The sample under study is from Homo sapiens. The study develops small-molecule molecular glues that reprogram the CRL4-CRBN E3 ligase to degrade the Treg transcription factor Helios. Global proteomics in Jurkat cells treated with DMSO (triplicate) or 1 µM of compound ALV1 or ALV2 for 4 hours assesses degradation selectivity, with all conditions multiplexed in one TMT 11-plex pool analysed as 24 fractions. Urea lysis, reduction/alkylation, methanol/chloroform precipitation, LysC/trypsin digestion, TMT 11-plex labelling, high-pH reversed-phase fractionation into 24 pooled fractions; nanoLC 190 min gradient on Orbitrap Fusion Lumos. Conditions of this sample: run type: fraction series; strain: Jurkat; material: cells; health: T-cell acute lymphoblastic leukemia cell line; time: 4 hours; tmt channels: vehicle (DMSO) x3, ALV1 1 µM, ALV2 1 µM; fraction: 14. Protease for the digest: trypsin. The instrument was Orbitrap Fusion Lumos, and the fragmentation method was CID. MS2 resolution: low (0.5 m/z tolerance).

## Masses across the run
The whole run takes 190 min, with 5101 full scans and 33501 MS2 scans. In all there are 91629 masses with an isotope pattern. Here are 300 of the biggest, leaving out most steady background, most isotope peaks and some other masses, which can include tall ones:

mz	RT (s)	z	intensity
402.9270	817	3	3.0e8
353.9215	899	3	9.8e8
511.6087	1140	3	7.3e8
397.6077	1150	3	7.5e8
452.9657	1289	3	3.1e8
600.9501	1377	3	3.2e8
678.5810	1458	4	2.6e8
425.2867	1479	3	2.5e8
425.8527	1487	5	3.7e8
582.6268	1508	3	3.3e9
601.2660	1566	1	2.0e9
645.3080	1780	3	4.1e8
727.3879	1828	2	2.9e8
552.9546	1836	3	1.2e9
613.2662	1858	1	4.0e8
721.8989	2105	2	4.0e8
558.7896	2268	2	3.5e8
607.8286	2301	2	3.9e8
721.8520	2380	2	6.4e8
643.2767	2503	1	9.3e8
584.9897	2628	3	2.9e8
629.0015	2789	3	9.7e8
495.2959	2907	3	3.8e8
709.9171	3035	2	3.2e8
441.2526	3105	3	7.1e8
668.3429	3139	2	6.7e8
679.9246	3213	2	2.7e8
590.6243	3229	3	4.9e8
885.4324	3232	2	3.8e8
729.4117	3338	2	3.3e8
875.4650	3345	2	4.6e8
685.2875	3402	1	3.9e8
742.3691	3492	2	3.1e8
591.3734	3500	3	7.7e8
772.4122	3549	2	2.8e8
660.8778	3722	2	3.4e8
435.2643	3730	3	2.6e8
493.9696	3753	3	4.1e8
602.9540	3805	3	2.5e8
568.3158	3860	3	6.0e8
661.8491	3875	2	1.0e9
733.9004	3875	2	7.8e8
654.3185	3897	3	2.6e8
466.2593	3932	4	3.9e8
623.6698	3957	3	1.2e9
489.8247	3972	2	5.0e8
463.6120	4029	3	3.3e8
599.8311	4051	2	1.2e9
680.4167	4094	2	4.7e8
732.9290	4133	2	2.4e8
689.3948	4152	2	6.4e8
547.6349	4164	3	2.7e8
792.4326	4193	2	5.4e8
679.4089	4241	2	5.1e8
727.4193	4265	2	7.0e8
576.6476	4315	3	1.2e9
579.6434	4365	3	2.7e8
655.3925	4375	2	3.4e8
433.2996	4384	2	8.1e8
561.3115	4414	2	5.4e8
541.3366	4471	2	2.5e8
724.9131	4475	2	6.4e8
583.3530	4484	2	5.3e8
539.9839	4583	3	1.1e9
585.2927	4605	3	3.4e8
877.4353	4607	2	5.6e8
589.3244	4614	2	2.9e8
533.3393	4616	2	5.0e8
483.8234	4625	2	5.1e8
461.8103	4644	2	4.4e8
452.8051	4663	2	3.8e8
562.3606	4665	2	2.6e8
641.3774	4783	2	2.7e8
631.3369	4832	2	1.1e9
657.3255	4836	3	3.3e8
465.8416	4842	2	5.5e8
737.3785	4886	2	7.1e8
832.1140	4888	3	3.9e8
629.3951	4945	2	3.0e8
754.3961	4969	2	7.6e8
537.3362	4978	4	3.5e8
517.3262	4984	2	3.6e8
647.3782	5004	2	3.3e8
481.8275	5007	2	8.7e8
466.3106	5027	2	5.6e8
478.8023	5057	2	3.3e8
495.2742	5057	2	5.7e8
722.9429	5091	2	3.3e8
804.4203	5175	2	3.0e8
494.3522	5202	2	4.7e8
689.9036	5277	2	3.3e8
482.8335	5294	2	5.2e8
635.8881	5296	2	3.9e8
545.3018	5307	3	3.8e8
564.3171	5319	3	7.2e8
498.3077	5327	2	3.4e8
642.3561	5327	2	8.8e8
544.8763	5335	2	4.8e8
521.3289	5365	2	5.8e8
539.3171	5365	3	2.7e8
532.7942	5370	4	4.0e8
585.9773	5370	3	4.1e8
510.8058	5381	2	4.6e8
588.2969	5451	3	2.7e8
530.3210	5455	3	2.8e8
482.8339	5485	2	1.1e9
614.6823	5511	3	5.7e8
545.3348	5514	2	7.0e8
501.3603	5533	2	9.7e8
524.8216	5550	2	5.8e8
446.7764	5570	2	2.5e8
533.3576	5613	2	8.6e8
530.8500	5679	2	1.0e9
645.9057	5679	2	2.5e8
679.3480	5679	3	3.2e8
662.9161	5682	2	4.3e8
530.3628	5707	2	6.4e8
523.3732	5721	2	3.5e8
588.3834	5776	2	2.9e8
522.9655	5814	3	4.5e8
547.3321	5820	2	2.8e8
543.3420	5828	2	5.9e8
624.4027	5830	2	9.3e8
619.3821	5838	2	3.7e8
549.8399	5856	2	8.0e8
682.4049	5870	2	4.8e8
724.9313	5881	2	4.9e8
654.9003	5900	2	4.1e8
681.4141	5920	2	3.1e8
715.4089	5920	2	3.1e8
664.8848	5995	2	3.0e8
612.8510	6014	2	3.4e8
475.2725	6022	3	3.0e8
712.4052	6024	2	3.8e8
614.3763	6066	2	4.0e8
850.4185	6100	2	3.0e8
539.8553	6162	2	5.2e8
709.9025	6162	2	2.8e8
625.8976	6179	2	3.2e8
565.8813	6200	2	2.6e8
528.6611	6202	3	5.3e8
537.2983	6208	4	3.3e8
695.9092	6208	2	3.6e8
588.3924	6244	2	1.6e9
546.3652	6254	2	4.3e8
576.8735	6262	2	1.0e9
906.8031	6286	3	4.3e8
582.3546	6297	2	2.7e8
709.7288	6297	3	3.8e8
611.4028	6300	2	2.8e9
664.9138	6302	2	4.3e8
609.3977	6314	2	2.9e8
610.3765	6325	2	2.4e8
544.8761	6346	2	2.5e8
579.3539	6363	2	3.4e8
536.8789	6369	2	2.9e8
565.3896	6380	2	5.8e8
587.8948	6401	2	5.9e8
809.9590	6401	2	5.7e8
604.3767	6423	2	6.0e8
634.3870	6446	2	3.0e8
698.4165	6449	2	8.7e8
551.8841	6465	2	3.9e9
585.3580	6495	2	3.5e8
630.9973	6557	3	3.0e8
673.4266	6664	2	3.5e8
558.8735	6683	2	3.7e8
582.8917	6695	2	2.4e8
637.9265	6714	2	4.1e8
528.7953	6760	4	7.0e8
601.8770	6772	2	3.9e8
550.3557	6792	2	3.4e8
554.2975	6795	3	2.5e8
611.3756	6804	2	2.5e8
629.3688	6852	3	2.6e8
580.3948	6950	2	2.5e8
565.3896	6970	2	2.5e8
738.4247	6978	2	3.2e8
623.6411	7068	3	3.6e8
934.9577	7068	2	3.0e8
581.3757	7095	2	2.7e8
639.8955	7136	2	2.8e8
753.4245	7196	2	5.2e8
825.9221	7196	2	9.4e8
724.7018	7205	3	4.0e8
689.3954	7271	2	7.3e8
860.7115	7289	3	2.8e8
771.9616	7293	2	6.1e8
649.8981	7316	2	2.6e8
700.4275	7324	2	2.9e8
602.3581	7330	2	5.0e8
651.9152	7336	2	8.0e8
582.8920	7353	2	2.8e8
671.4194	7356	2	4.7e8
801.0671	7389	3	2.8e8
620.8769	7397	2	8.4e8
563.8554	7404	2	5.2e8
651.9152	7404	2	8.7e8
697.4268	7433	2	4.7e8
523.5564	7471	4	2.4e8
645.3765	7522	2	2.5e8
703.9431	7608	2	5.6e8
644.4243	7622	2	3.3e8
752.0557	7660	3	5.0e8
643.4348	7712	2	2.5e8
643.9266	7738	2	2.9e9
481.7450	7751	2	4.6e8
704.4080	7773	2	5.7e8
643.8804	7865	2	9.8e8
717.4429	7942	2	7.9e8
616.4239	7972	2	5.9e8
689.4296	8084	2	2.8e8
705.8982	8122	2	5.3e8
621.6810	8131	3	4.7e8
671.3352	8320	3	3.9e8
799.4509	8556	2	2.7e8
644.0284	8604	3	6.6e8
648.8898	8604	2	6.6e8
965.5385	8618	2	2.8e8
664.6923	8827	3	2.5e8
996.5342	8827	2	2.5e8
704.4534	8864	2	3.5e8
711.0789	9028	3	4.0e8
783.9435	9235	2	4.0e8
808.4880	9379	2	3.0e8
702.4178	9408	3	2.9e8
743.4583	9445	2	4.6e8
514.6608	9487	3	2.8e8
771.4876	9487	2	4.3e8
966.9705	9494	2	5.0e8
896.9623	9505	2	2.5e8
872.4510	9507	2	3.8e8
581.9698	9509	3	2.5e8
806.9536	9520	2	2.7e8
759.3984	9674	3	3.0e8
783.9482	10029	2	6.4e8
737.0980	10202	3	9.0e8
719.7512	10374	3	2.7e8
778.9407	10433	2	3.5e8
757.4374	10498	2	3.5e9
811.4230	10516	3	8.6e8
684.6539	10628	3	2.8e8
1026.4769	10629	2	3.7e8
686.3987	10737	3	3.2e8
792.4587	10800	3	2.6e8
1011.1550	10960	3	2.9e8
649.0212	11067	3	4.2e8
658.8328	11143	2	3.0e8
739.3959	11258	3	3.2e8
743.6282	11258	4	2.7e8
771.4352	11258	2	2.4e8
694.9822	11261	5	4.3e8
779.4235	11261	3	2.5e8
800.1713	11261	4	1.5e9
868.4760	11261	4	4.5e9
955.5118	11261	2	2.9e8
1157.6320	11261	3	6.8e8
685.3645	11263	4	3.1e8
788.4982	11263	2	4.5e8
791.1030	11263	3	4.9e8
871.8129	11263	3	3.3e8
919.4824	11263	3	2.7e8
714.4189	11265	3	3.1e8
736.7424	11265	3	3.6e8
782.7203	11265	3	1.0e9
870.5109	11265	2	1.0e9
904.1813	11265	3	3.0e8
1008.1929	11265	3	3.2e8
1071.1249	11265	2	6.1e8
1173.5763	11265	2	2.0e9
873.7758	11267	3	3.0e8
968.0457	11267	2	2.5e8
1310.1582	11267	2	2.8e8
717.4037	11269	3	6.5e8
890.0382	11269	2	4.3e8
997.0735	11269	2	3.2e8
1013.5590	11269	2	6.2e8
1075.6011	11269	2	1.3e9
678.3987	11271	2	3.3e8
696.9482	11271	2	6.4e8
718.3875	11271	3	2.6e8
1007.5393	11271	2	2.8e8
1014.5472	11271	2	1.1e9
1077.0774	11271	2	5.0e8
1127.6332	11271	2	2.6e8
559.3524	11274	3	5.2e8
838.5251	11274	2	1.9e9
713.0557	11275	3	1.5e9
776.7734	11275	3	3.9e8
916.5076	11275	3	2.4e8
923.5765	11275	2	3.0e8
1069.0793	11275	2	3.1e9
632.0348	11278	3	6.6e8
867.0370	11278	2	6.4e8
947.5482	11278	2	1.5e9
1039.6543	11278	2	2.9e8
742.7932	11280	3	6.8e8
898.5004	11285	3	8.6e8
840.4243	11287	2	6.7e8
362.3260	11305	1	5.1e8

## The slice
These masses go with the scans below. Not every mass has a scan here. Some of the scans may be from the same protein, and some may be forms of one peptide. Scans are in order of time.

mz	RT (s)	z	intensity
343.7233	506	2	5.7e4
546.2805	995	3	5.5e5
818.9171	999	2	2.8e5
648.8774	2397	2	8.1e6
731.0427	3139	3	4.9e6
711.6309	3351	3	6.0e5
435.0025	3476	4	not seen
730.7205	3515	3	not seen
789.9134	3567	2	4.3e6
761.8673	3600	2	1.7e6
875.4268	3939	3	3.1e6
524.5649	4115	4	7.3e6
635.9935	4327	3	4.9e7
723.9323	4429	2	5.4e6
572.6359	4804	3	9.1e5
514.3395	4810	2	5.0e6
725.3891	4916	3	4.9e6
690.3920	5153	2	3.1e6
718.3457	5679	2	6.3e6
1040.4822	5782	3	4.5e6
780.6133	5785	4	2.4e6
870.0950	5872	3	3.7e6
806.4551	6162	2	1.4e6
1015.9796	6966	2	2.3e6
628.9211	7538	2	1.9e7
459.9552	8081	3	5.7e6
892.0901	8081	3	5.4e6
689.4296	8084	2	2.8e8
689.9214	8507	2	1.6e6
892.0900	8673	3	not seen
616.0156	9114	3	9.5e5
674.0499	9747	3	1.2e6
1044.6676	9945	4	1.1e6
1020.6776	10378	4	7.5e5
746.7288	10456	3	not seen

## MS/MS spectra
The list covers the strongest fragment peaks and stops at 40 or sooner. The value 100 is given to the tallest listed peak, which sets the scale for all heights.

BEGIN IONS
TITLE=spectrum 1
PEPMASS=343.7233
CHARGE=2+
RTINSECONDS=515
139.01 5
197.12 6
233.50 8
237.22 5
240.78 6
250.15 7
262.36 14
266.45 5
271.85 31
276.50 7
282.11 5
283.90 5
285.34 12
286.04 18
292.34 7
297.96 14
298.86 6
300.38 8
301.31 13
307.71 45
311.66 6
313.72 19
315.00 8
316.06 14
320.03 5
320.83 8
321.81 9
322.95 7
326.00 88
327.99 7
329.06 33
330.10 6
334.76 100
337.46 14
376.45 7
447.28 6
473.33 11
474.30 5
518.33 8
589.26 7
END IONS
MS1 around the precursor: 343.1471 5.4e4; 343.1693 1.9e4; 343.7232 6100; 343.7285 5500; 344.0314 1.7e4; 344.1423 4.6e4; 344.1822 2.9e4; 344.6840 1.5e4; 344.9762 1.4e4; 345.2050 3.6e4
Call: not identified

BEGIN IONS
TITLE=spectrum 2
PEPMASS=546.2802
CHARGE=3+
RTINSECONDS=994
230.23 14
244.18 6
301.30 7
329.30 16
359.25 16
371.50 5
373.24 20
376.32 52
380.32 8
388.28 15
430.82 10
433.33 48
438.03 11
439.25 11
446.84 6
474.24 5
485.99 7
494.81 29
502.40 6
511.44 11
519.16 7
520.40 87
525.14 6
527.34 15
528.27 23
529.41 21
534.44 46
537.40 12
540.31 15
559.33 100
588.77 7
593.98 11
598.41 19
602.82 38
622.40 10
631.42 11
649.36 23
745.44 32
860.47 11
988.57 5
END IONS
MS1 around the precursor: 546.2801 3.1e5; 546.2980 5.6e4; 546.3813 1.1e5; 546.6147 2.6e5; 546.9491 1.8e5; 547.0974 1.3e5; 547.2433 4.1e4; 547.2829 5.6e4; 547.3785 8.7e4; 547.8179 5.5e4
Call: [TMT6plex]-EPAAM[Oxidation]DQESGK[TMT6plex]
Reliability: 0.99
Runners-up: none close
Marked peaks:
376.32  y1
433.33  y2
520.40  y3
649.36  y4
446.84  y6++
359.25  b1
527.34  b3
598.41  b4
745.44  b5
373.24  b5++
860.47  b6
430.82  b6++
988.57  b7
494.81  b7++
559.33  b8++
602.82  b9++
502.40  y3-H2O
380.32  y5-H2O++
511.44  y7-H2O++
485.99  b7-H2O++
593.98  b9-H2O++
622.40  b10-H2O++
631.42  b10++ or y4-H2O
540.31  p-H2O+++

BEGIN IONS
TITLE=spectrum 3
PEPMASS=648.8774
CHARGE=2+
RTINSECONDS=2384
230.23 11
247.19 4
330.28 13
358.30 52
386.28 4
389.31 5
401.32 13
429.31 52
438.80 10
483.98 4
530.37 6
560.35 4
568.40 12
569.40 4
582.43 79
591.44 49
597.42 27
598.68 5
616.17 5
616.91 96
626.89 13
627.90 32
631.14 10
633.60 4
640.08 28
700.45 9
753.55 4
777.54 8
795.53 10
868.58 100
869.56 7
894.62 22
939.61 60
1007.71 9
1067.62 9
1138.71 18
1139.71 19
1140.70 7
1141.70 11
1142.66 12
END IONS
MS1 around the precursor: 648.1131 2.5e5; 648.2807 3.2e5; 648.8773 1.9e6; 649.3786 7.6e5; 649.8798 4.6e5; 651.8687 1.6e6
Call: [TMT6plex]-QAPAPTVIRD
Reliability: 0.99
Runners-up: none close
Marked peaks:
700.45  y6
868.58  y8
939.61  y9
358.30  b1
429.31  b2
597.42  b4
795.53  b6
894.62  b7
1007.71  b8
582.43  b9++
753.55  y7-H2O
777.54  b6-H2O
330.28  a1
401.32  a2
640.08  p-H2O++
869.56  y8 isotope

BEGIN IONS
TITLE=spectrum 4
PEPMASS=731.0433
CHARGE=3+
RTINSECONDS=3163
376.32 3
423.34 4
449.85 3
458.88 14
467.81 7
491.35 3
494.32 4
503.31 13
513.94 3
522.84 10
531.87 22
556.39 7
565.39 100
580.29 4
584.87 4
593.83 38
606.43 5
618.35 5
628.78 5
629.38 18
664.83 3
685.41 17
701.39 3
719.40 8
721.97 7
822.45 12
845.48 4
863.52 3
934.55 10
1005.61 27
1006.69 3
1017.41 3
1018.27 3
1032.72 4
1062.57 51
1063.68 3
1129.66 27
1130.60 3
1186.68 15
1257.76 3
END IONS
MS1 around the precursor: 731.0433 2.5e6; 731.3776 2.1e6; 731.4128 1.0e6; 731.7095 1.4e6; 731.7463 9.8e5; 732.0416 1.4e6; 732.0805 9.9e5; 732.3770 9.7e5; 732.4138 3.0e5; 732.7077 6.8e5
Call: [TMT6plex]-ADTTTGSAAGPPLSEDDK[TMT6plex]
Reliability: 0.99
Runners-up: none close
Marked peaks:
376.32  y1
491.35  y2
606.43  y3
822.45  y5
1032.72  y7
1129.66  y8
565.39  y8++
1186.68  y9
593.83  y9++
1257.76  y10
664.83  y11++
618.35  b4
719.40  b5
863.52  b7
934.55  b8
1005.61  b9
503.31  b9++
1062.57  b10
531.87  b10++
580.29  b11++
685.41  b13++
584.87  y9-H2O++
701.39  b5-H2O
845.48  b7-H2O
494.32  b9-H2O++
522.84  b10-H2O++
1006.69  b9 isotope
1063.68  b10 isotope
1130.60  y8 isotope

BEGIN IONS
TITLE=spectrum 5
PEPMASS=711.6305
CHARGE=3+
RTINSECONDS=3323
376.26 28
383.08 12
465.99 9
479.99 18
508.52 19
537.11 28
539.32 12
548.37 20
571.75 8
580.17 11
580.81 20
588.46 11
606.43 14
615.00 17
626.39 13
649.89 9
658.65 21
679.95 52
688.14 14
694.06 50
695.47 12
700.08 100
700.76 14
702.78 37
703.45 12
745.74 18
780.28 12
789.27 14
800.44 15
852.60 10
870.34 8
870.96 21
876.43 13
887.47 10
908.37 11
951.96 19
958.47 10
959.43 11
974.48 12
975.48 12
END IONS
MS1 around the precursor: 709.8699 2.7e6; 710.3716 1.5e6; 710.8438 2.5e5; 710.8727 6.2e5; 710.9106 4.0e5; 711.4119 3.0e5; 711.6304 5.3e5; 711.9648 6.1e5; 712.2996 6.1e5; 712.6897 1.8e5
Call: unassigned

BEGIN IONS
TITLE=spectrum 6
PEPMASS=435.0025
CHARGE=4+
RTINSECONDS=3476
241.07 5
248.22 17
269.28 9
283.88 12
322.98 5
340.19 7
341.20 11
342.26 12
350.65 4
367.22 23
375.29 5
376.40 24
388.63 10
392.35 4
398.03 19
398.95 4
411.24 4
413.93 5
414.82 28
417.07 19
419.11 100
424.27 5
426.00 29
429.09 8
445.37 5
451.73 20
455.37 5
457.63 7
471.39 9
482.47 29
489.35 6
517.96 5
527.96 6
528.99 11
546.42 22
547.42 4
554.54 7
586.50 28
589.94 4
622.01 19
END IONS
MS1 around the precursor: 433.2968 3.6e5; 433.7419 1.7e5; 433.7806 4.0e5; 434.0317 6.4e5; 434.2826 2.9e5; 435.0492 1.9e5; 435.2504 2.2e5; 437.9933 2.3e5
Call: [TMT6plex]-HQADM[Oxidation]LLHGIK[TMT6plex]
Reliability: 0.99
Runners-up: none close
Marked peaks:
376.40  y1
489.35  y2
546.42  y3
342.26  y4++
455.37  y6++
528.99  y7++
586.50  y8++
622.01  y9++
367.22  b1
248.22  b2++
283.88  b3++
341.20  b4++
414.82  b5++
527.96  b7++
417.07  b9+++
471.39  b6++ or y2-H2O
547.42  y3 isotope

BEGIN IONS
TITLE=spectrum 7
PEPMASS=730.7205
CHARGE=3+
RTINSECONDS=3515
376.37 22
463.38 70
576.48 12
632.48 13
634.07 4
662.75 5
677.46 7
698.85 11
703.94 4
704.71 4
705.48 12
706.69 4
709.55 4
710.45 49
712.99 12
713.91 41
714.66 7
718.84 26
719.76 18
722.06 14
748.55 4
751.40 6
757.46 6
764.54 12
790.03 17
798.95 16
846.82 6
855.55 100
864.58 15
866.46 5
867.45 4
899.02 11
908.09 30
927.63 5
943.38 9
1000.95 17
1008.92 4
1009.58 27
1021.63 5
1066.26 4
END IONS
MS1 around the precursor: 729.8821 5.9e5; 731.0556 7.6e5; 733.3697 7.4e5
Call: [TMT6plex]-QSM[Oxidation]ISTQNQYSTLSK[TMT6plex]
Reliability: 0.99
Runners-up: none close
Marked peaks:
376.37  y1
463.38  y2
576.48  y3
764.54  y5
927.63  y6
705.48  b4
1021.63  b7
632.48  b9++
713.91  b10++
757.46  b11++
908.09  b14++
748.55  b11-H2O++
798.95  b12-H2O++
855.55  b13-H2O++
899.02  b14-H2O++
864.58  b13++ or y13-H2O++

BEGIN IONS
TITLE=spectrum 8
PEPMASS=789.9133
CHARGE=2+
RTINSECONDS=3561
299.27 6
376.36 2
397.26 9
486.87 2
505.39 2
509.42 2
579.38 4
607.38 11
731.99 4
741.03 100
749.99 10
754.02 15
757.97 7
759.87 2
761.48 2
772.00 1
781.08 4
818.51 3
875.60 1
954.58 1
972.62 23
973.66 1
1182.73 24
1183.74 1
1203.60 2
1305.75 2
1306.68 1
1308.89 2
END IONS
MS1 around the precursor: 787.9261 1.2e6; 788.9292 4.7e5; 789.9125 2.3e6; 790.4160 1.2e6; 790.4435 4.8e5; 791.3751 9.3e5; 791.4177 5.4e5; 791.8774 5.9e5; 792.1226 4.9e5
Call: [TMT6plex]-S[Phospho]PLPGPSEEK[TMT6plex]
Reliability: 0.99
Runners-up: none close
Marked peaks:
376.36  y1
505.39  y2
818.51  y5
972.62  y7
486.87  y7++
1182.73  y9
397.26  b1
607.38  b3
761.48  b5
1203.60  b9
954.58  y7-H2O
509.42  b3-H3PO4
579.38  a3
741.03  p-H3PO4++
781.08  p-H2O++
973.66  y7 isotope
1183.74  y9 isotope

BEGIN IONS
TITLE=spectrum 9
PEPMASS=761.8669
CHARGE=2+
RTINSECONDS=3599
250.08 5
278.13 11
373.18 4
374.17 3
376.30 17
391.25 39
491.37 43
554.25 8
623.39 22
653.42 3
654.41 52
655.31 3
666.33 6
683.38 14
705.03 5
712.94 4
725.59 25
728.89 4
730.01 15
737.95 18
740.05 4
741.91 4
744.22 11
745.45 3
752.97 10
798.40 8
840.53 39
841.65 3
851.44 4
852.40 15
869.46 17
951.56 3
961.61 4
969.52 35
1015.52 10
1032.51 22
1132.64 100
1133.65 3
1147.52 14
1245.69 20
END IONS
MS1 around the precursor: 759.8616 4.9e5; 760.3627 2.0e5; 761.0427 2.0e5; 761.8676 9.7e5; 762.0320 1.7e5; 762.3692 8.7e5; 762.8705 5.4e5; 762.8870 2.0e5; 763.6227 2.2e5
Call: NYIYEDAYDK[TMT6plex]
Reliability: 0.99
Runners-up: none close
Marked peaks:
376.30  y1
491.37  y2
654.41  y3
725.59  y4
840.53  y5
969.52  y6
1132.64  y7
1245.69  y8
623.39  y8++
705.03  y9++
278.13  b2
391.25  b3
554.25  b4
683.38  b5
798.40  b6
869.46  b7
1032.51  b8
1147.52  b9
951.56  y6-H2O
373.18  b3-H2O
666.33  b5-NH3
851.44  b7-H2O
852.40  b7-NH3
1015.52  b8-NH3
250.08  a2
752.97  p-H2O++
655.31  y3 isotope
841.65  y5 isotope
1133.65  y7 isotope

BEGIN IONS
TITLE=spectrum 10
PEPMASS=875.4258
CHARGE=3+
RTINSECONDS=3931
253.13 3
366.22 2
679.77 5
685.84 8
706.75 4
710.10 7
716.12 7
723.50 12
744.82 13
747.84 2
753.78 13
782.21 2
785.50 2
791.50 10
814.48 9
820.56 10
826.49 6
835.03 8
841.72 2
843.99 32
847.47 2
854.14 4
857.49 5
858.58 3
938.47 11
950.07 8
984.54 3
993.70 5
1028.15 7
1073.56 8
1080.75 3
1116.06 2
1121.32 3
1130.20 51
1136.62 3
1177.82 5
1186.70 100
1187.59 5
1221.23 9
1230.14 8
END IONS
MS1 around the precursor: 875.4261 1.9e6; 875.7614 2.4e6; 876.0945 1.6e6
Call: [TMT6plex]-IQHSITAQDHQPTPDSC[Carbamidomethyl]IISM[Oxidation]
Reliability: 0.99
Runners-up: none close
Marked peaks:
253.13  y2
366.22  y3
938.47  y8
1136.62  y10
744.82  b11++
843.99  b13++
950.07  b15++
993.70  b16++
1073.56  b17++
1130.20  b18++
753.78  b18+++
1186.70  b19++
1230.14  b20++
820.56  b20+++
835.03  b13-H2O++
984.54  b16-H2O++
1177.82  b19-H2O++
1221.23  b20-H2O++
791.50  b5-NH3 or b19+++

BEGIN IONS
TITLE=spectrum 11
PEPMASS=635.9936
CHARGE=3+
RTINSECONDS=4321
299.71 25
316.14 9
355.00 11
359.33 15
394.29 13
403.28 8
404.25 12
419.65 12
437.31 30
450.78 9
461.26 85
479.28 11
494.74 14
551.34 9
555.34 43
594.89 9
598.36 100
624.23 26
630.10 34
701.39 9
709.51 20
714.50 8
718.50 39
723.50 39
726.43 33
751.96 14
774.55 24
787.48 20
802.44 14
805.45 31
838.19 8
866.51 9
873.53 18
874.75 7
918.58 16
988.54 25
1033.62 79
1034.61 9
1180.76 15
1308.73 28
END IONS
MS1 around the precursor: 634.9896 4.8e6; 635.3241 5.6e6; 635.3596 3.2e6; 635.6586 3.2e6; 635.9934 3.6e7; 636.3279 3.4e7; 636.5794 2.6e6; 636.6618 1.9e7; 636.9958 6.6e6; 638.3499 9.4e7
Call: [TMT6plex]-EPVYSLDFQHGTAGR
Reliability: 0.99
Runners-up: none close
Marked peaks:
404.25  y4
461.26  y5
598.36  y6
299.71  y6++
726.43  y7
873.53  y8
437.31  y8++
988.54  y9
494.74  y9++
551.34  y10++
594.89  y11++
774.55  y14++
359.33  b1
555.34  b3
718.50  b4
805.45  b5
403.28  b5++
918.58  b6
1033.62  b7
1180.76  b8
1308.73  b9
723.50  b10++
751.96  b11++
802.44  b12++
838.19  b13++
866.51  b14++
787.48  b5-H2O
714.50  b10-H2O++
630.10  p-H2O+++
1034.61  b7 isotope

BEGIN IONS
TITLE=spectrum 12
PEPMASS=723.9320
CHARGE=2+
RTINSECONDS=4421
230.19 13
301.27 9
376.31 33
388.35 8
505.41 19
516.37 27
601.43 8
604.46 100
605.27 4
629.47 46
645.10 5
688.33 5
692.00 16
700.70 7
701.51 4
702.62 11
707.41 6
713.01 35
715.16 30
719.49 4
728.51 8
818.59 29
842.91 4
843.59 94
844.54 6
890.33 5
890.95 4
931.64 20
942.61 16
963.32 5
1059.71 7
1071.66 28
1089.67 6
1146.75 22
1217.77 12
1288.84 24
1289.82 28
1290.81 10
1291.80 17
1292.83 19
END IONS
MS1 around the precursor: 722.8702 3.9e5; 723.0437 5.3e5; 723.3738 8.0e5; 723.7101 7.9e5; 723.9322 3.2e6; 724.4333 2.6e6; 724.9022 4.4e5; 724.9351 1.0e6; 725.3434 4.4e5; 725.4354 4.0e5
Call: [TMT6plex]-ASQLVDVEK[TMT6plex]
Reliability: 0.99
Runners-up: none close
Marked peaks:
376.31  y1
505.41  y2
604.46  y3
719.49  y4
818.59  y5
931.64  y6
1059.71  y7
1146.75  y8
301.27  b1
388.35  b2
516.37  b3
629.47  b4
728.51  b5
843.59  b6
942.61  b7
1071.66  b8
601.43  a4
715.16  p-H2O++
605.27  y3 isotope
844.54  b6 isotope

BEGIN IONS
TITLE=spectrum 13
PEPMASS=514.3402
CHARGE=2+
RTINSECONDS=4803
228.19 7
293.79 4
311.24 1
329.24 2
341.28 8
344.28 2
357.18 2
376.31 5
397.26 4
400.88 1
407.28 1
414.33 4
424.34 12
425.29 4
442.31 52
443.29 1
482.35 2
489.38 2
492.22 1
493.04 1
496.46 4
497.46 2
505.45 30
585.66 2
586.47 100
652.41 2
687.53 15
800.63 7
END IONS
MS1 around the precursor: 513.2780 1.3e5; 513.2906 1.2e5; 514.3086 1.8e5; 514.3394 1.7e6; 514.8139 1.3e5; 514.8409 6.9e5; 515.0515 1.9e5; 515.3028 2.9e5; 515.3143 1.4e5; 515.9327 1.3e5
Call: INLTPLK[TMT6plex]
Reliability: 0.99
Runners-up: none close
Marked peaks:
376.31  y1
489.38  y2
586.47  y3
687.53  y4
344.28  y4++
800.63  y5
228.19  b2
341.28  b3
442.31  b4
652.41  b6
424.34  b4-H2O
414.33  a4
505.45  p-H2O++
443.29  b4 isotope

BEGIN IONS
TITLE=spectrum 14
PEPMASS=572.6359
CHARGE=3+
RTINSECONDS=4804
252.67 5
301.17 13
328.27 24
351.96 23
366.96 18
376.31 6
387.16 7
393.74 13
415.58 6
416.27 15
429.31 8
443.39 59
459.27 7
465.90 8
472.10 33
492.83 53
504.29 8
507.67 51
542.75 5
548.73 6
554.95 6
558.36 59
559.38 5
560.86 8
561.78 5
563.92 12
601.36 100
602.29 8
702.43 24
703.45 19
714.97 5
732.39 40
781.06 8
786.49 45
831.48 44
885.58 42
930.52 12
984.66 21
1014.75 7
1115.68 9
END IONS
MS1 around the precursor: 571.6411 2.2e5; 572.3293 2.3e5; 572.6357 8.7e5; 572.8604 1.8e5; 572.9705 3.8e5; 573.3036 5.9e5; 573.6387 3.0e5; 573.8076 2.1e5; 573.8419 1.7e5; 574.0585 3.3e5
Call: [TMT6plex]-TQVPMVVMPHGGPH
Reliability: 0.99
Runners-up: none close
Marked peaks:
504.29  y5
252.67  y5++
601.36  y6
301.17  y6++
732.39  y7
366.96  y7++
831.48  y8
416.27  y8++
930.52  y9
465.90  y9++
387.16  y11+++
459.27  b2
328.27  b4++
786.49  b5
393.74  b5++
885.58  b6
443.39  b6++
984.66  b7
492.83  b7++
1115.68  b8
781.06  b13++
558.36  b3 or b8++
602.29  y6 isotope

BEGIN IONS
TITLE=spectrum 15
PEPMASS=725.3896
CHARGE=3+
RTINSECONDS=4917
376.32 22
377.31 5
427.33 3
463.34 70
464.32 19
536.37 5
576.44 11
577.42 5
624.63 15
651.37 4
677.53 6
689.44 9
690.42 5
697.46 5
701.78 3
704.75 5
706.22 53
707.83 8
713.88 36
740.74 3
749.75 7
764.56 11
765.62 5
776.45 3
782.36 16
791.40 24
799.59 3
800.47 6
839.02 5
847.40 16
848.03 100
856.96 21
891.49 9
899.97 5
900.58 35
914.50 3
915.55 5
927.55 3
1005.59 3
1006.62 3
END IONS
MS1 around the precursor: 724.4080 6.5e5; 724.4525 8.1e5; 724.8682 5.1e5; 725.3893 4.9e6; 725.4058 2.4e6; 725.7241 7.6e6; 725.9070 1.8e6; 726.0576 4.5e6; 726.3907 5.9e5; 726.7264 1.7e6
Against scan 7, this peptide measures about 15.99 Da lighter. The peaks in common include scan 7's y1, y2, y3, y5 and y6. Shifted by that mass, divided by the ion's charge: scan 7's b4 to 689.44, b7 to 1005.59, b9++ to 624.63, b10++ to 706.22.
Call: [TMT6plex]-QSMISTQNQYSTLSK[TMT6plex]
Reliability: 0.99
Runners-up: none close
Marked peaks:
376.32  y1
463.34  y2
576.44  y3
677.53  y4
764.56  y5
927.55  y6
689.44  b4
776.45  b5
1005.59  b7
624.63  b9++
706.22  b10++
427.33  b2-H2O
847.40  b13-H2O++
377.31  y1 isotope
464.32  y2 isotope
577.42  y3 isotope
690.42  b4 isotope
765.62  y5 isotope

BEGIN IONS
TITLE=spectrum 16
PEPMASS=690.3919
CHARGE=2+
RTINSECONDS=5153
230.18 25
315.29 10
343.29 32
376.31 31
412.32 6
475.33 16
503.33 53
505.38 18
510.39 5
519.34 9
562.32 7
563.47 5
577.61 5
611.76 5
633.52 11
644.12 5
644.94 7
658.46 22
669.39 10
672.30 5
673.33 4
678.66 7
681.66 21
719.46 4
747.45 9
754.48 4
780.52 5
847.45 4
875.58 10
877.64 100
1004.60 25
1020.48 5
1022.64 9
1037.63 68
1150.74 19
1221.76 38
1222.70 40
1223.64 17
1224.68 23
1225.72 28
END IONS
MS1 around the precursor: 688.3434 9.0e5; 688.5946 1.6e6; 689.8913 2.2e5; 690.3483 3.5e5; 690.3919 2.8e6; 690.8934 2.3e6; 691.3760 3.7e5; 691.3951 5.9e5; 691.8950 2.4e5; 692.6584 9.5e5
Call: [TMT6plex]-LC[Carbamidomethyl]PFQEK[TMT6plex]
Reliability: 0.99
Runners-up: none close
Marked peaks:
376.31  y1
505.38  y2
633.52  y3
780.52  y4
877.64  y5
1037.63  y6
519.34  y6++
343.29  b1
503.33  b2
747.45  b4
875.58  b5
1004.60  b6
1020.48  y6-NH3
510.39  y6-H2O++
315.29  a1
475.33  a2
719.46  a4
847.45  a5
681.66  p-H2O++

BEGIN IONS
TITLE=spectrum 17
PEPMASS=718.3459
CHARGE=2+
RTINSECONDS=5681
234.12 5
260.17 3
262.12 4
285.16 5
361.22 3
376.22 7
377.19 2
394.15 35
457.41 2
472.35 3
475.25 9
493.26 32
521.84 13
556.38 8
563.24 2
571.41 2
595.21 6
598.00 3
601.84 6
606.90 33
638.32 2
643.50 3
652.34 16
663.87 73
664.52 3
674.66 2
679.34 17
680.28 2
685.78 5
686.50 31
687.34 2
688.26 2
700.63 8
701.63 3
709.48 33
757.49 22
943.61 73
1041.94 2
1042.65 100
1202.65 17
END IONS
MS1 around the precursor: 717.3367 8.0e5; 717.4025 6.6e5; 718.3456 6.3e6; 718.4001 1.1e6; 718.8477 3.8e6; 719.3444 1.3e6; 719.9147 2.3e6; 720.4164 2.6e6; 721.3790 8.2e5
Call: [TMT6plex]-NINDAWVC[Carbamidomethyl]TN
Reliability: 0.99
Runners-up: none close
Marked peaks:
234.12  y2
394.15  y3
493.26  y4
679.34  y5
457.41  b2
571.41  b3
686.50  b4
757.49  b5
943.61  b6
1042.65  b7
1202.65  b8
376.22  y3-H2O
475.25  y4-H2O
709.48  p-H2O++
680.28  y5 isotope
687.34  b4 isotope

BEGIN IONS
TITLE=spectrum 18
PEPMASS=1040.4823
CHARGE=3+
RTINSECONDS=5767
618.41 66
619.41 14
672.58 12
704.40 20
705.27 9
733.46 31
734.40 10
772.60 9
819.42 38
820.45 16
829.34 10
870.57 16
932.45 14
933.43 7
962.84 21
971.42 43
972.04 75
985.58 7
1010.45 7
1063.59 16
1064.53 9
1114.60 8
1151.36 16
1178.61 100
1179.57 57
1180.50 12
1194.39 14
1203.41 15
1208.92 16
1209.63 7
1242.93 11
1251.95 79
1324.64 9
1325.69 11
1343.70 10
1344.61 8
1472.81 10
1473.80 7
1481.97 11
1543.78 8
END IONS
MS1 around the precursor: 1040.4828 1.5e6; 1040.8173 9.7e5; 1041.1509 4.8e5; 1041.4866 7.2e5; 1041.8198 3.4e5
Call: [TMT6plex]-GC[Carbamidomethyl]AADDIMDPTSLAETQEDHN[Deamidated]GGQK[TMT6plex]
Reliability: 0.95
Runners-up: none close
Marked peaks:
618.41  y4
733.46  y5
870.57  y6
985.58  y7
1114.60  y8
1343.70  y10
672.58  y10++
1472.81  y11
1543.78  y12
772.60  y12++
829.34  y13++
971.42  y16++
1151.36  y19++
1208.92  y20++
704.40  b5
819.42  b6
932.45  b7
1063.59  b8
1178.61  b9
1194.39  b20++
1251.95  b21++
1325.69  y10-H2O
619.41  y4 isotope
705.27  b5 isotope
734.40  y5 isotope
820.45  b6 isotope
933.43  b7 isotope
1064.53  b8 isotope
1179.57  b9 isotope
1344.61  y10 isotope
1473.80  y11 isotope

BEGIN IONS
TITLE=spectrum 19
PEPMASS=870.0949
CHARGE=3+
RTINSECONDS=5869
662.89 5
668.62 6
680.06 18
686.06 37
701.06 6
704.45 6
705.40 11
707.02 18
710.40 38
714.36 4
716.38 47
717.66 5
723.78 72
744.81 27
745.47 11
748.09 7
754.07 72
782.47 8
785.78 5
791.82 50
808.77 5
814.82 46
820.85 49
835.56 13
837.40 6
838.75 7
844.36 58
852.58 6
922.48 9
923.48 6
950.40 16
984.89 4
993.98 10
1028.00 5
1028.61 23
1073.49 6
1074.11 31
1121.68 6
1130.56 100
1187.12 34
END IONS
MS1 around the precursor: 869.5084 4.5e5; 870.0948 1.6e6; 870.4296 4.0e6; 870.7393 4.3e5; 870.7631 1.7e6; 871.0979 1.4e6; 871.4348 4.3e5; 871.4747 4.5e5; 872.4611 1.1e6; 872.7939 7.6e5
Call: [TMT6plex]-IQHSITAQDHQPTPDSC[Carbamidomethyl]IISM
Reliability: 0.30
Runners-up: something unlisted, 0.70
Marked peaks:
710.40  y6
922.48  y8
814.82  y14++
744.81  b11++
844.36  b13++
950.40  b15++
993.98  b16++
1073.49  b17++
716.38  b17+++
754.07  b18+++
923.48  y8 isotope

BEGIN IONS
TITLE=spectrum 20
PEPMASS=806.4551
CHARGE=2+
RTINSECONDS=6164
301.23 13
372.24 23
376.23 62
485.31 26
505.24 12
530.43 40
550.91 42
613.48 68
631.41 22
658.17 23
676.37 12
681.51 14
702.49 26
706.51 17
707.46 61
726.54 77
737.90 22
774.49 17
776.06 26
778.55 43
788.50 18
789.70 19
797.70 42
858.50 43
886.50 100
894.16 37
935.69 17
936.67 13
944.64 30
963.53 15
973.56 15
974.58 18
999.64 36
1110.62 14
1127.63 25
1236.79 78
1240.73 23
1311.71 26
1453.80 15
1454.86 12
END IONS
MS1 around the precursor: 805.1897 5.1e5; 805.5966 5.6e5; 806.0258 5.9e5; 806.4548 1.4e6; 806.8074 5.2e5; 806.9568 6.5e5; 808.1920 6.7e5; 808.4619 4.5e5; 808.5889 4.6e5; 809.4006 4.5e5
Call: [TMT6plex]-AALQLPLANDGGSR
Reliability: 0.99
Runners-up: none close
Marked peaks:
376.23  y4
676.37  y7
886.50  y9
999.64  y10
1127.63  y11
1240.73  y12
1311.71  y13
301.23  b1
372.24  b2
485.31  b3
613.48  b4
726.54  b5
1236.79  b10
1110.62  y11-NH3
797.70  p-H2O++

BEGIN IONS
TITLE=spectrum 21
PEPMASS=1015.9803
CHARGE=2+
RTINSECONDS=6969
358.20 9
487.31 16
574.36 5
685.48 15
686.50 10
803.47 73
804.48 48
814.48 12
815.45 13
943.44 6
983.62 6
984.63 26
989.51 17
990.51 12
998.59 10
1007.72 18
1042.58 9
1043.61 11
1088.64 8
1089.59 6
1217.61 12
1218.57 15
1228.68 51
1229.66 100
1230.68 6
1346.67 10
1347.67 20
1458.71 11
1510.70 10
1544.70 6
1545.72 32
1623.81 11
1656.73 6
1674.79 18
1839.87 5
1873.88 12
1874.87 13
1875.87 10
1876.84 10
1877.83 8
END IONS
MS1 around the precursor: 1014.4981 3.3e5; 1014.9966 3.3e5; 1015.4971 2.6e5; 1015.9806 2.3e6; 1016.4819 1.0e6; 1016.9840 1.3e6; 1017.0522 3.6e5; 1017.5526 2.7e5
Call: [TMT6plex]-QESGGDGEVEEYLSFR
Reliability: 0.99
Runners-up: none close
Marked peaks:
685.48  y5
814.48  y6
943.44  y7
1042.58  y8
1228.68  y10
1544.70  y14
358.20  b1
487.31  b2
574.36  b3
803.47  b6
989.51  b8
1088.64  b9
1217.61  b10
1346.67  b11
1656.73  y15-NH3
1839.87  b15-NH3
804.48  b6 isotope
990.51  b8 isotope
1089.59  b9 isotope

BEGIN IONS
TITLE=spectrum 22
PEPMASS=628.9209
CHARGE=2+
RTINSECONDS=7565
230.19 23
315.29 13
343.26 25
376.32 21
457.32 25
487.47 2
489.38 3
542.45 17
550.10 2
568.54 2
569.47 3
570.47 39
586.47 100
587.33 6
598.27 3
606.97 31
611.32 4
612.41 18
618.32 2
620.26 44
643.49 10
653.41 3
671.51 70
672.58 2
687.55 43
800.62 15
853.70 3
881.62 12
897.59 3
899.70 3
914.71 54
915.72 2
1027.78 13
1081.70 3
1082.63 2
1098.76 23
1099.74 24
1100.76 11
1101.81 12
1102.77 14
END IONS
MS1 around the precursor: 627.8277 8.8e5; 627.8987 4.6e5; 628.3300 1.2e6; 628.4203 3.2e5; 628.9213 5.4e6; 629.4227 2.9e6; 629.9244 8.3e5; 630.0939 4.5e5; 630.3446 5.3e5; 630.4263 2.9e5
Relative to scan 13, this peptide measures about 229.16 Da heavier. Recurring here: scan 13's y1, y2, y3, y4 and y5. Shifted by that mass: that scan's b2 to 457.32, b3 to 570.47, b4 to 671.51, b6 to 881.62.
Call: [TMT6plex]-INLTPLK[TMT6plex]
Reliability: 0.99
Runners-up: none close
Marked peaks:
376.32  y1
489.38  y2
586.47  y3
687.55  y4
800.62  y5
914.71  y6
343.26  b1
457.32  b2
570.47  b3
671.51  b4
881.62  b6
568.54  y3-H2O
569.47  y3-NH3
897.59  y6-NH3
653.41  b4-H2O
315.29  a1
542.45  a3
643.49  a4
853.70  a6
620.26  p-H2O++
587.33  y3 isotope
672.58  b4 isotope
915.72  y6 isotope

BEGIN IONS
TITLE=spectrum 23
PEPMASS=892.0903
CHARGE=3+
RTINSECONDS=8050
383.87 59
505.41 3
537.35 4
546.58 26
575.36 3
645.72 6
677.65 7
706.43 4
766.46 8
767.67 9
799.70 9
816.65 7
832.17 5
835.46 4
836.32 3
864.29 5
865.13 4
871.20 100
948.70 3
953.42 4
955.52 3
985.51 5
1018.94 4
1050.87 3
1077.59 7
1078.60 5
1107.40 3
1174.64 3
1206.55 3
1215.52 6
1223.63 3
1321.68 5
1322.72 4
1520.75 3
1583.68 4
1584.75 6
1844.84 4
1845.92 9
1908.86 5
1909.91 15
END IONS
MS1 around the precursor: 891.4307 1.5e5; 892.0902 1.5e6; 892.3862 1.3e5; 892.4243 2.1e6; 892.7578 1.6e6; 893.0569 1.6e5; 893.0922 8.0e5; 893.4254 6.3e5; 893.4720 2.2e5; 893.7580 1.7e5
Call: [TMT6plex]-PARPDPIDM[Oxidation]DEDELEMLSEAR
Reliability: 0.99
Runners-up: none close
Marked peaks:
575.36  y5
706.43  y6
835.46  y7
1077.59  y9
1321.68  y11
1583.68  y13
1908.86  y16
766.46  b5
383.87  b5++
546.58  b8++
677.65  b10++
799.70  b12++
537.35  b3-NH3
836.32  y7 isotope
1078.60  y9 isotope
1322.72  y11 isotope

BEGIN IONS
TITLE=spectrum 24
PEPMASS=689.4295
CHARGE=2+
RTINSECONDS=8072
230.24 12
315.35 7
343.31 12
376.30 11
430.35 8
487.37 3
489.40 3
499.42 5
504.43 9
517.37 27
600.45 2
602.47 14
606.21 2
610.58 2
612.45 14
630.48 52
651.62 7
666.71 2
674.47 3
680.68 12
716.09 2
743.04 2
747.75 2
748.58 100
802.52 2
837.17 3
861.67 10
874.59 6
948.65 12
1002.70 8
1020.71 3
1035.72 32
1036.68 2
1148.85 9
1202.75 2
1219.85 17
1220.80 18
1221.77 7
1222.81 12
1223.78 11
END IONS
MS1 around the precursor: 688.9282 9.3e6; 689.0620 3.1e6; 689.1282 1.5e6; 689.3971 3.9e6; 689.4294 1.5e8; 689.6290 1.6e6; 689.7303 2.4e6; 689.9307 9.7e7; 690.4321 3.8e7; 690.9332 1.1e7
Call: [TMT6plex]-LSSLPFQK[TMT6plex]
Reliability: 0.99
Runners-up: none close
Marked peaks:
376.30  y1
504.43  y2
651.62  y3
748.58  y4
861.67  y5
948.65  y6
1035.72  y7
343.31  b1
430.35  b2
517.37  b3
630.48  b4
874.59  b6
1002.70  b7
487.37  y2-NH3
499.42  b3-H2O
612.45  b4-H2O
315.35  a1
489.40  a3
602.47  a4
680.68  p-H2O++
1036.68  y7 isotope

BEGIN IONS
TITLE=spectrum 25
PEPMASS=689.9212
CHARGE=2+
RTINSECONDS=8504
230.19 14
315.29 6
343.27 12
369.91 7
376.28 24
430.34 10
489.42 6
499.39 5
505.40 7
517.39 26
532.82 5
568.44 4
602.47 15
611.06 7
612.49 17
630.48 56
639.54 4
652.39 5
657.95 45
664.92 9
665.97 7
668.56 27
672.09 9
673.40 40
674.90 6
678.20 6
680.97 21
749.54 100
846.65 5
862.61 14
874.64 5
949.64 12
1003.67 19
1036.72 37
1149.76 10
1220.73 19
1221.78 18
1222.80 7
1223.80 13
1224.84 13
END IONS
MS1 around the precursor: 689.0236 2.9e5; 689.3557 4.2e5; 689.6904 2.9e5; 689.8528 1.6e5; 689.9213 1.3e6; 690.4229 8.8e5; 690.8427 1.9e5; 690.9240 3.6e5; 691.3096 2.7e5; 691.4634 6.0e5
Compared with scan 24, this peptide measures about 0.98 Da heavier. Shared peaks include scan 24's b1, b2, b3, b4, b6 and y1.
Call: [TMT6plex]-LSSLPFQ[Deamidated]K[TMT6plex]
Reliability: 0.99
Runners-up: none close
Marked peaks:
376.28  y1
505.40  y2
652.39  y3
749.54  y4
862.61  y5
949.64  y6
1036.72  y7
343.27  b1
430.34  b2
517.39  b3
630.48  b4
874.64  b6
1003.67  b7
499.39  b3-H2O
612.49  b4-H2O
315.29  a1
489.42  a3
602.47  a4
846.65  a6
680.97  p-H2O++

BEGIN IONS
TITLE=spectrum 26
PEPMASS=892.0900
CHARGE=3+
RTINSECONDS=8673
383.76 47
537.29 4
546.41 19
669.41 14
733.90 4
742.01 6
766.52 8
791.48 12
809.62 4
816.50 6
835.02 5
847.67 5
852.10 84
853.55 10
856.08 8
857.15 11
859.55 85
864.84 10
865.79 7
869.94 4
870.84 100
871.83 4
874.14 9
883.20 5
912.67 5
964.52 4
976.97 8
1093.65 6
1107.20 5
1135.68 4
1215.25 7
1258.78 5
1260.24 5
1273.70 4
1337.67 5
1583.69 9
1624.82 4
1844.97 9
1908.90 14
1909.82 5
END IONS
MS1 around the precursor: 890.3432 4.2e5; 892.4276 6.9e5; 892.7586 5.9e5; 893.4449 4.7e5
The same precursor as scan 23, but 10 min later. A modification may sit on another residue here, which would move the fragments between the two sites. The peaks in common include that scan's b5, b5++, b8++, y13 and y16.
Call: [TMT6plex]-PARPDPIDMDEDELEM[Oxidation]LSEAR
Reliability: 0.99
Runners-up: none close
Marked peaks:
964.52  y8
1093.65  y9
1583.69  y13
1908.90  y16
766.52  b5
383.76  b5++
546.41  b8++
733.90  b11++
791.48  b12++
856.08  b13++
912.67  b14++
976.97  b15++
1107.20  b17++
1215.25  b19++
669.41  y11++ or b10++
1909.82  y16 isotope

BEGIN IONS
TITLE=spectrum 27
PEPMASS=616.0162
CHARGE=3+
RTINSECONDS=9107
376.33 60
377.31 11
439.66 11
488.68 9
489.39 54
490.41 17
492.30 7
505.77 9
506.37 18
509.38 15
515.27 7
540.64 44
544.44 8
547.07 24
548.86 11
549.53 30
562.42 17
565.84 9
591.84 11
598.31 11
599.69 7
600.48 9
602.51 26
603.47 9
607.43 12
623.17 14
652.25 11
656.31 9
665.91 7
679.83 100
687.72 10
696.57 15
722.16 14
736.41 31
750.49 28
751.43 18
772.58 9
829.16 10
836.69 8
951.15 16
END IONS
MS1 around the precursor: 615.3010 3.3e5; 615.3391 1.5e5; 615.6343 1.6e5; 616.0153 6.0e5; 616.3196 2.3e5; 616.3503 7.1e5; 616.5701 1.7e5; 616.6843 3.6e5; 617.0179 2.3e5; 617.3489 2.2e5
Call: [TMT6plex]-YHGYPYSFLIK[TMT6plex]
Reliability: 0.99
Runners-up: none close
Marked peaks:
376.33  y1
489.39  y2
602.51  y3
836.69  y5
548.86  y7++
750.49  b4
505.77  b6++
623.17  b8++
679.83  b9++
377.31  y1 isotope
490.41  y2 isotope
603.47  y3 isotope
751.43  b4 isotope

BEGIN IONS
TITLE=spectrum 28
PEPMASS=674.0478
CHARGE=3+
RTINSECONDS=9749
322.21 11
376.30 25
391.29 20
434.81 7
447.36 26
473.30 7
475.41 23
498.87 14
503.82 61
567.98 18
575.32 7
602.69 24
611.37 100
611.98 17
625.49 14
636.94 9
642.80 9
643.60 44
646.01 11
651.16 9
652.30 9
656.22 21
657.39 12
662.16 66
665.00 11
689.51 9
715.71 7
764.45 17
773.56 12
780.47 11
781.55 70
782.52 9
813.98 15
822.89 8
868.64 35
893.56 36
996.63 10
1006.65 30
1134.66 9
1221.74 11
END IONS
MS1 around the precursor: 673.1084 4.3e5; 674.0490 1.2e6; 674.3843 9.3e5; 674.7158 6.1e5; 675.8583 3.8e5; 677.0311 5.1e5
Call: [TMT6plex]-C[Carbamidomethyl]IYNLLQSS[Dehydrated]SPAVK[TMT6plex]
Reliability: 0.60
Runners-up: [TMT6plex]-C[Carbamidomethyl]IYNLLQSSS[Dehydrated]PAVK[TMT6plex], 0.25; something unlisted, 0.15
Same sequence; the site is what is uncertain.
Marked peaks under the best match:
376.30  y1
475.41  y2
643.60  y4
322.21  y4++
780.47  b4
893.56  b5
447.36  b5++
1006.65  b6
503.82  b6++
1134.66  b7
567.98  b7++
1221.74  b8
611.37  b8++
646.01  b9++
689.51  b10++
773.56  b12++
822.89  b13++
625.49  y4-H2O
781.55  y6-H2O
434.81  y7-H2O++
996.63  y8-H2O
498.87  y8-H2O++
636.94  b9-H2O++
764.45  b12-H2O++
813.98  b13-H2O++

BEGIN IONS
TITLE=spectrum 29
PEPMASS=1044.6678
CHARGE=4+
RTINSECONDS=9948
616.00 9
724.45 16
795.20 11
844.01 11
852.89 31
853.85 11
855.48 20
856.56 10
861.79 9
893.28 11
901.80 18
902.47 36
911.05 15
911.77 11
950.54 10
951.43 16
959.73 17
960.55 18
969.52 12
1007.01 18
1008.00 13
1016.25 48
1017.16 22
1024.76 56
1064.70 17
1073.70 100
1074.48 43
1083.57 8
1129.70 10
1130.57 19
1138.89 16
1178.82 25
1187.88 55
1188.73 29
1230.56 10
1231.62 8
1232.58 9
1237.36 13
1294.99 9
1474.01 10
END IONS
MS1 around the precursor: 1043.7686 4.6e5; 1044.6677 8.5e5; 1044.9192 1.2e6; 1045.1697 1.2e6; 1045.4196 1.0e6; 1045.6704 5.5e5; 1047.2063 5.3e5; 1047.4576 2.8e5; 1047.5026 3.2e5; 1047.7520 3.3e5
Call: [TMT6plex]-FSEMMNNM[Oxidation]GGDEDVDLPEVDGADDDSQDS[Phospho]DDEK[TMT6plex]
Reliability: 0.70
Runners-up: [TMT6plex]-FSEMMNNM[Oxidation]GGDEDVDLPEVDGADDDS[Phospho]QDSDDEK[TMT6plex], 0.15; something unlisted, 0.15
Same sequence; the site is what is uncertain.
Marked peaks under the best match:
902.47  y5
1232.58  y8
911.05  y14++
960.55  y15++
1073.70  y17++
1187.88  y19++
1237.36  y20++
1294.99  y21++
1474.01  y25++
724.45  b4
855.48  b5
969.52  b6
1083.57  b7
1230.56  b8
616.00  b8++
1016.25  b16++
1007.01  b16-H2O++
951.43  b6-H2O or y15-H2O++
1024.76  y16++ or y17-H3PO4++
1064.70  b17++ or y17-H2O++
1178.82  b19++ or y19-H2O++
856.56  b5 isotope
1231.62  b8 isotope

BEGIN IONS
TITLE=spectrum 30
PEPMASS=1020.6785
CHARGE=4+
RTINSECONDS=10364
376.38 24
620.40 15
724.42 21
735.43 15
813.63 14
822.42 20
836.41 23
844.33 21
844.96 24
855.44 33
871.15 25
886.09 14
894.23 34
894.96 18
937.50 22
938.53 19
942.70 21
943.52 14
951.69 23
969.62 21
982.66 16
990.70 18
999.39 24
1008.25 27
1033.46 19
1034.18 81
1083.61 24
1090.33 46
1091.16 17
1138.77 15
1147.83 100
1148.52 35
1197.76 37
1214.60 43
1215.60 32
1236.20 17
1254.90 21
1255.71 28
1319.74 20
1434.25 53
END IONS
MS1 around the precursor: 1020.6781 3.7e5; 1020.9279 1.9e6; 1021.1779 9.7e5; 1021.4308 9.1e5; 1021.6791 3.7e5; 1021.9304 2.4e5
Call: [TMT6plex]-FSEMMNNMGGDEDVDLPEVDGADDDSQDSDDEK[TMT6plex]
Reliability: 0.99
Runners-up: none close
Marked peaks:
376.38  y1
620.40  y3
735.43  y4
822.42  y5
937.50  y6
813.63  y13++
871.15  y14++
1033.46  y17++
1090.33  y18++
1147.83  y19++
1254.90  y21++
724.42  b4
855.44  b5
969.62  b6
1083.61  b7
1214.60  b8
894.23  b14++
1008.25  b16++
1138.77  y19-H2O++
1215.60  b8 isotope

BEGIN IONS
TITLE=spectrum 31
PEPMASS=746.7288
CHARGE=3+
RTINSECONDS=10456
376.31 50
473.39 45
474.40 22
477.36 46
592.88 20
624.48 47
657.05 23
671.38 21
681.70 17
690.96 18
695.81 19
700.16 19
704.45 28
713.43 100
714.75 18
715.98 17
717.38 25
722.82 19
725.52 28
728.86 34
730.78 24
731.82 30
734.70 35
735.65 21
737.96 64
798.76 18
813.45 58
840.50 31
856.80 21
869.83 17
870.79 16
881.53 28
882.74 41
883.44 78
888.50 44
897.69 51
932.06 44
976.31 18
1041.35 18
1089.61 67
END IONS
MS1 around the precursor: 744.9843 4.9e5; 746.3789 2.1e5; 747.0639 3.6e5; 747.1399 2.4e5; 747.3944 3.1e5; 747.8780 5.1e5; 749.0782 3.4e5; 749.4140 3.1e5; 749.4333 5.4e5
Call: ESDLPSAILQTSGVSEFTK[TMT6plex]
Reliability: 0.99
Runners-up: none close
Marked peaks:
376.31  y1
477.36  y2
624.48  y3
840.50  y5
592.88  y9++
657.05  y10++
713.43  y11++
897.69  y15++
813.45  b8
700.16  b14++
881.53  b17++
932.06  b18++
704.45  y11-H2O++
690.96  b14-H2O++
734.70  b15-H2O++

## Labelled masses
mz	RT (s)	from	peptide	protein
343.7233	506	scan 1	unknown	-
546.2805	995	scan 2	[TMT6plex]-EPAAM[Oxidation]DQESGK[TMT6plex]	PJA2
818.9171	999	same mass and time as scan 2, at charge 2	[TMT6plex]-EPAAM[Oxidation]DQESGK[TMT6plex]	PJA2
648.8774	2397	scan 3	[TMT6plex]-QAPAPTVIRD	CHAF1B
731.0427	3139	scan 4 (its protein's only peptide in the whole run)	[TMT6plex]-ADTTTGSAAGPPLSEDDK[TMT6plex]	EHMT1 (rests on one peptide)
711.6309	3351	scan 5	unknown	-
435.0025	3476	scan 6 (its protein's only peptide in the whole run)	[TMT6plex]-HQADM[Oxidation]LLHGIK[TMT6plex]	FAM118A (rests on one peptide)
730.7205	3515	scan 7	[TMT6plex]-QSM[Oxidation]ISTQNQYSTLSK[TMT6plex]	PKN2
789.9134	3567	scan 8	[TMT6plex]-S[Phospho]PLPGPSEEK[TMT6plex]	CHAF1B
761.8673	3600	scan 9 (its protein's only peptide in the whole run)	NYIYEDAYDK[TMT6plex]	UBE3C (rests on one peptide)
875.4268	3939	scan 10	[TMT6plex]-IQHSITAQDHQPTPDSC[Carbamidomethyl]IISM[Oxidation]	NUTF2
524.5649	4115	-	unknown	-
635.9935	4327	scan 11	[TMT6plex]-EPVYSLDFQHGTAGR	CHAF1B
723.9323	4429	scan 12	[TMT6plex]-ASQLVDVEK[TMT6plex]	ERCC6
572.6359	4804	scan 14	[TMT6plex]-TQVPMVVMPHGGPH	APEH
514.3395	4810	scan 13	INLTPLK[TMT6plex]	CHAF1B
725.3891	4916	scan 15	[TMT6plex]-QSMISTQNQYSTLSK[TMT6plex]	PKN2
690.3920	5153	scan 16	[TMT6plex]-LC[Carbamidomethyl]PFQEK[TMT6plex]	GTF2H1
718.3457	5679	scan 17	[TMT6plex]-NINDAWVC[Carbamidomethyl]TN	NUTF2
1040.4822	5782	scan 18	[TMT6plex]-GC[Carbamidomethyl]AADDIMDPTSLAETQEDHN[Deamidated]GGQK[TMT6plex]	ITGB2
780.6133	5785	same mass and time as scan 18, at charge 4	[TMT6plex]-GC[Carbamidomethyl]AADDIMDPTSLAETQEDHN[Deamidated]GGQK[TMT6plex]	ITGB2
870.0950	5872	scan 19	[TMT6plex]-IQHSITAQDHQPTPDSC[Carbamidomethyl]IISM (only a guess)	NUTF2, if the peptide is right
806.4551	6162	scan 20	[TMT6plex]-AALQLPLANDGGSR	MAP2K7
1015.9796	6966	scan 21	[TMT6plex]-QESGGDGEVEEYLSFR	ERCC6
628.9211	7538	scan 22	[TMT6plex]-INLTPLK[TMT6plex]	CHAF1B
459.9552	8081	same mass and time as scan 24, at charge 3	[TMT6plex]-LSSLPFQK[TMT6plex]	NUTF2
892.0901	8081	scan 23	[TMT6plex]-PARPDPIDM[Oxidation]DEDELEMLSEAR	CDC5L
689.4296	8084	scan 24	[TMT6plex]-LSSLPFQK[TMT6plex]	NUTF2
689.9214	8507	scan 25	[TMT6plex]-LSSLPFQ[Deamidated]K[TMT6plex]	NUTF2
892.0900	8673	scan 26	[TMT6plex]-PARPDPIDMDEDELEM[Oxidation]LSEAR	CDC5L
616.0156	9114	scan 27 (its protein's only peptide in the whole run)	[TMT6plex]-YHGYPYSFLIK[TMT6plex]	TUSC3 (rests on one peptide)
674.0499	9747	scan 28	[TMT6plex]-C[Carbamidomethyl]IYNLLQSS[Dehydrated]SPAVK[TMT6plex] (site uncertain)	COPB1
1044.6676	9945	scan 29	[TMT6plex]-FSEMMNNM[Oxidation]GGDEDVDLPEVDGADDDSQDS[Phospho]DDEK[TMT6plex] (site uncertain)	PTGES3
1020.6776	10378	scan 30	[TMT6plex]-FSEMMNNMGGDEDVDLPEVDGADDDSQDSDDEK[TMT6plex]	PTGES3
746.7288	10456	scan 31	ESDLPSAILQTSGVSEFTK[TMT6plex]	CDC5L

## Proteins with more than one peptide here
- Scans 3, 8, 11, 13 and 22: 4 peptides of Chromatin assembly factor 1 subunit B (CHAF1B, Q13112). These scans cover residues 14-28, 439-448, 458-467 and 500-506 of its 559 residues.
- Scans 10, 17, 24 and 25: 3 peptides of Nuclear transport factor 2 (NUTF2, P61970). These scans cover residues 56-84 and 107-116 of its 127 residues. Scan 19 may belong here too.
- Scans 12 and 21: 2 peptides of DNA excision repair protein ERCC-6 (ERCC6, Q03468). These scans cover residues 33-48 and 123-131 of its 1493 residues.
- Scans 23, 26 and 31: 2 peptides of Cell division cycle 5-like protein (CDC5L, Q99459). These scans cover residues 136-156 and 272-290 of its 802 residues.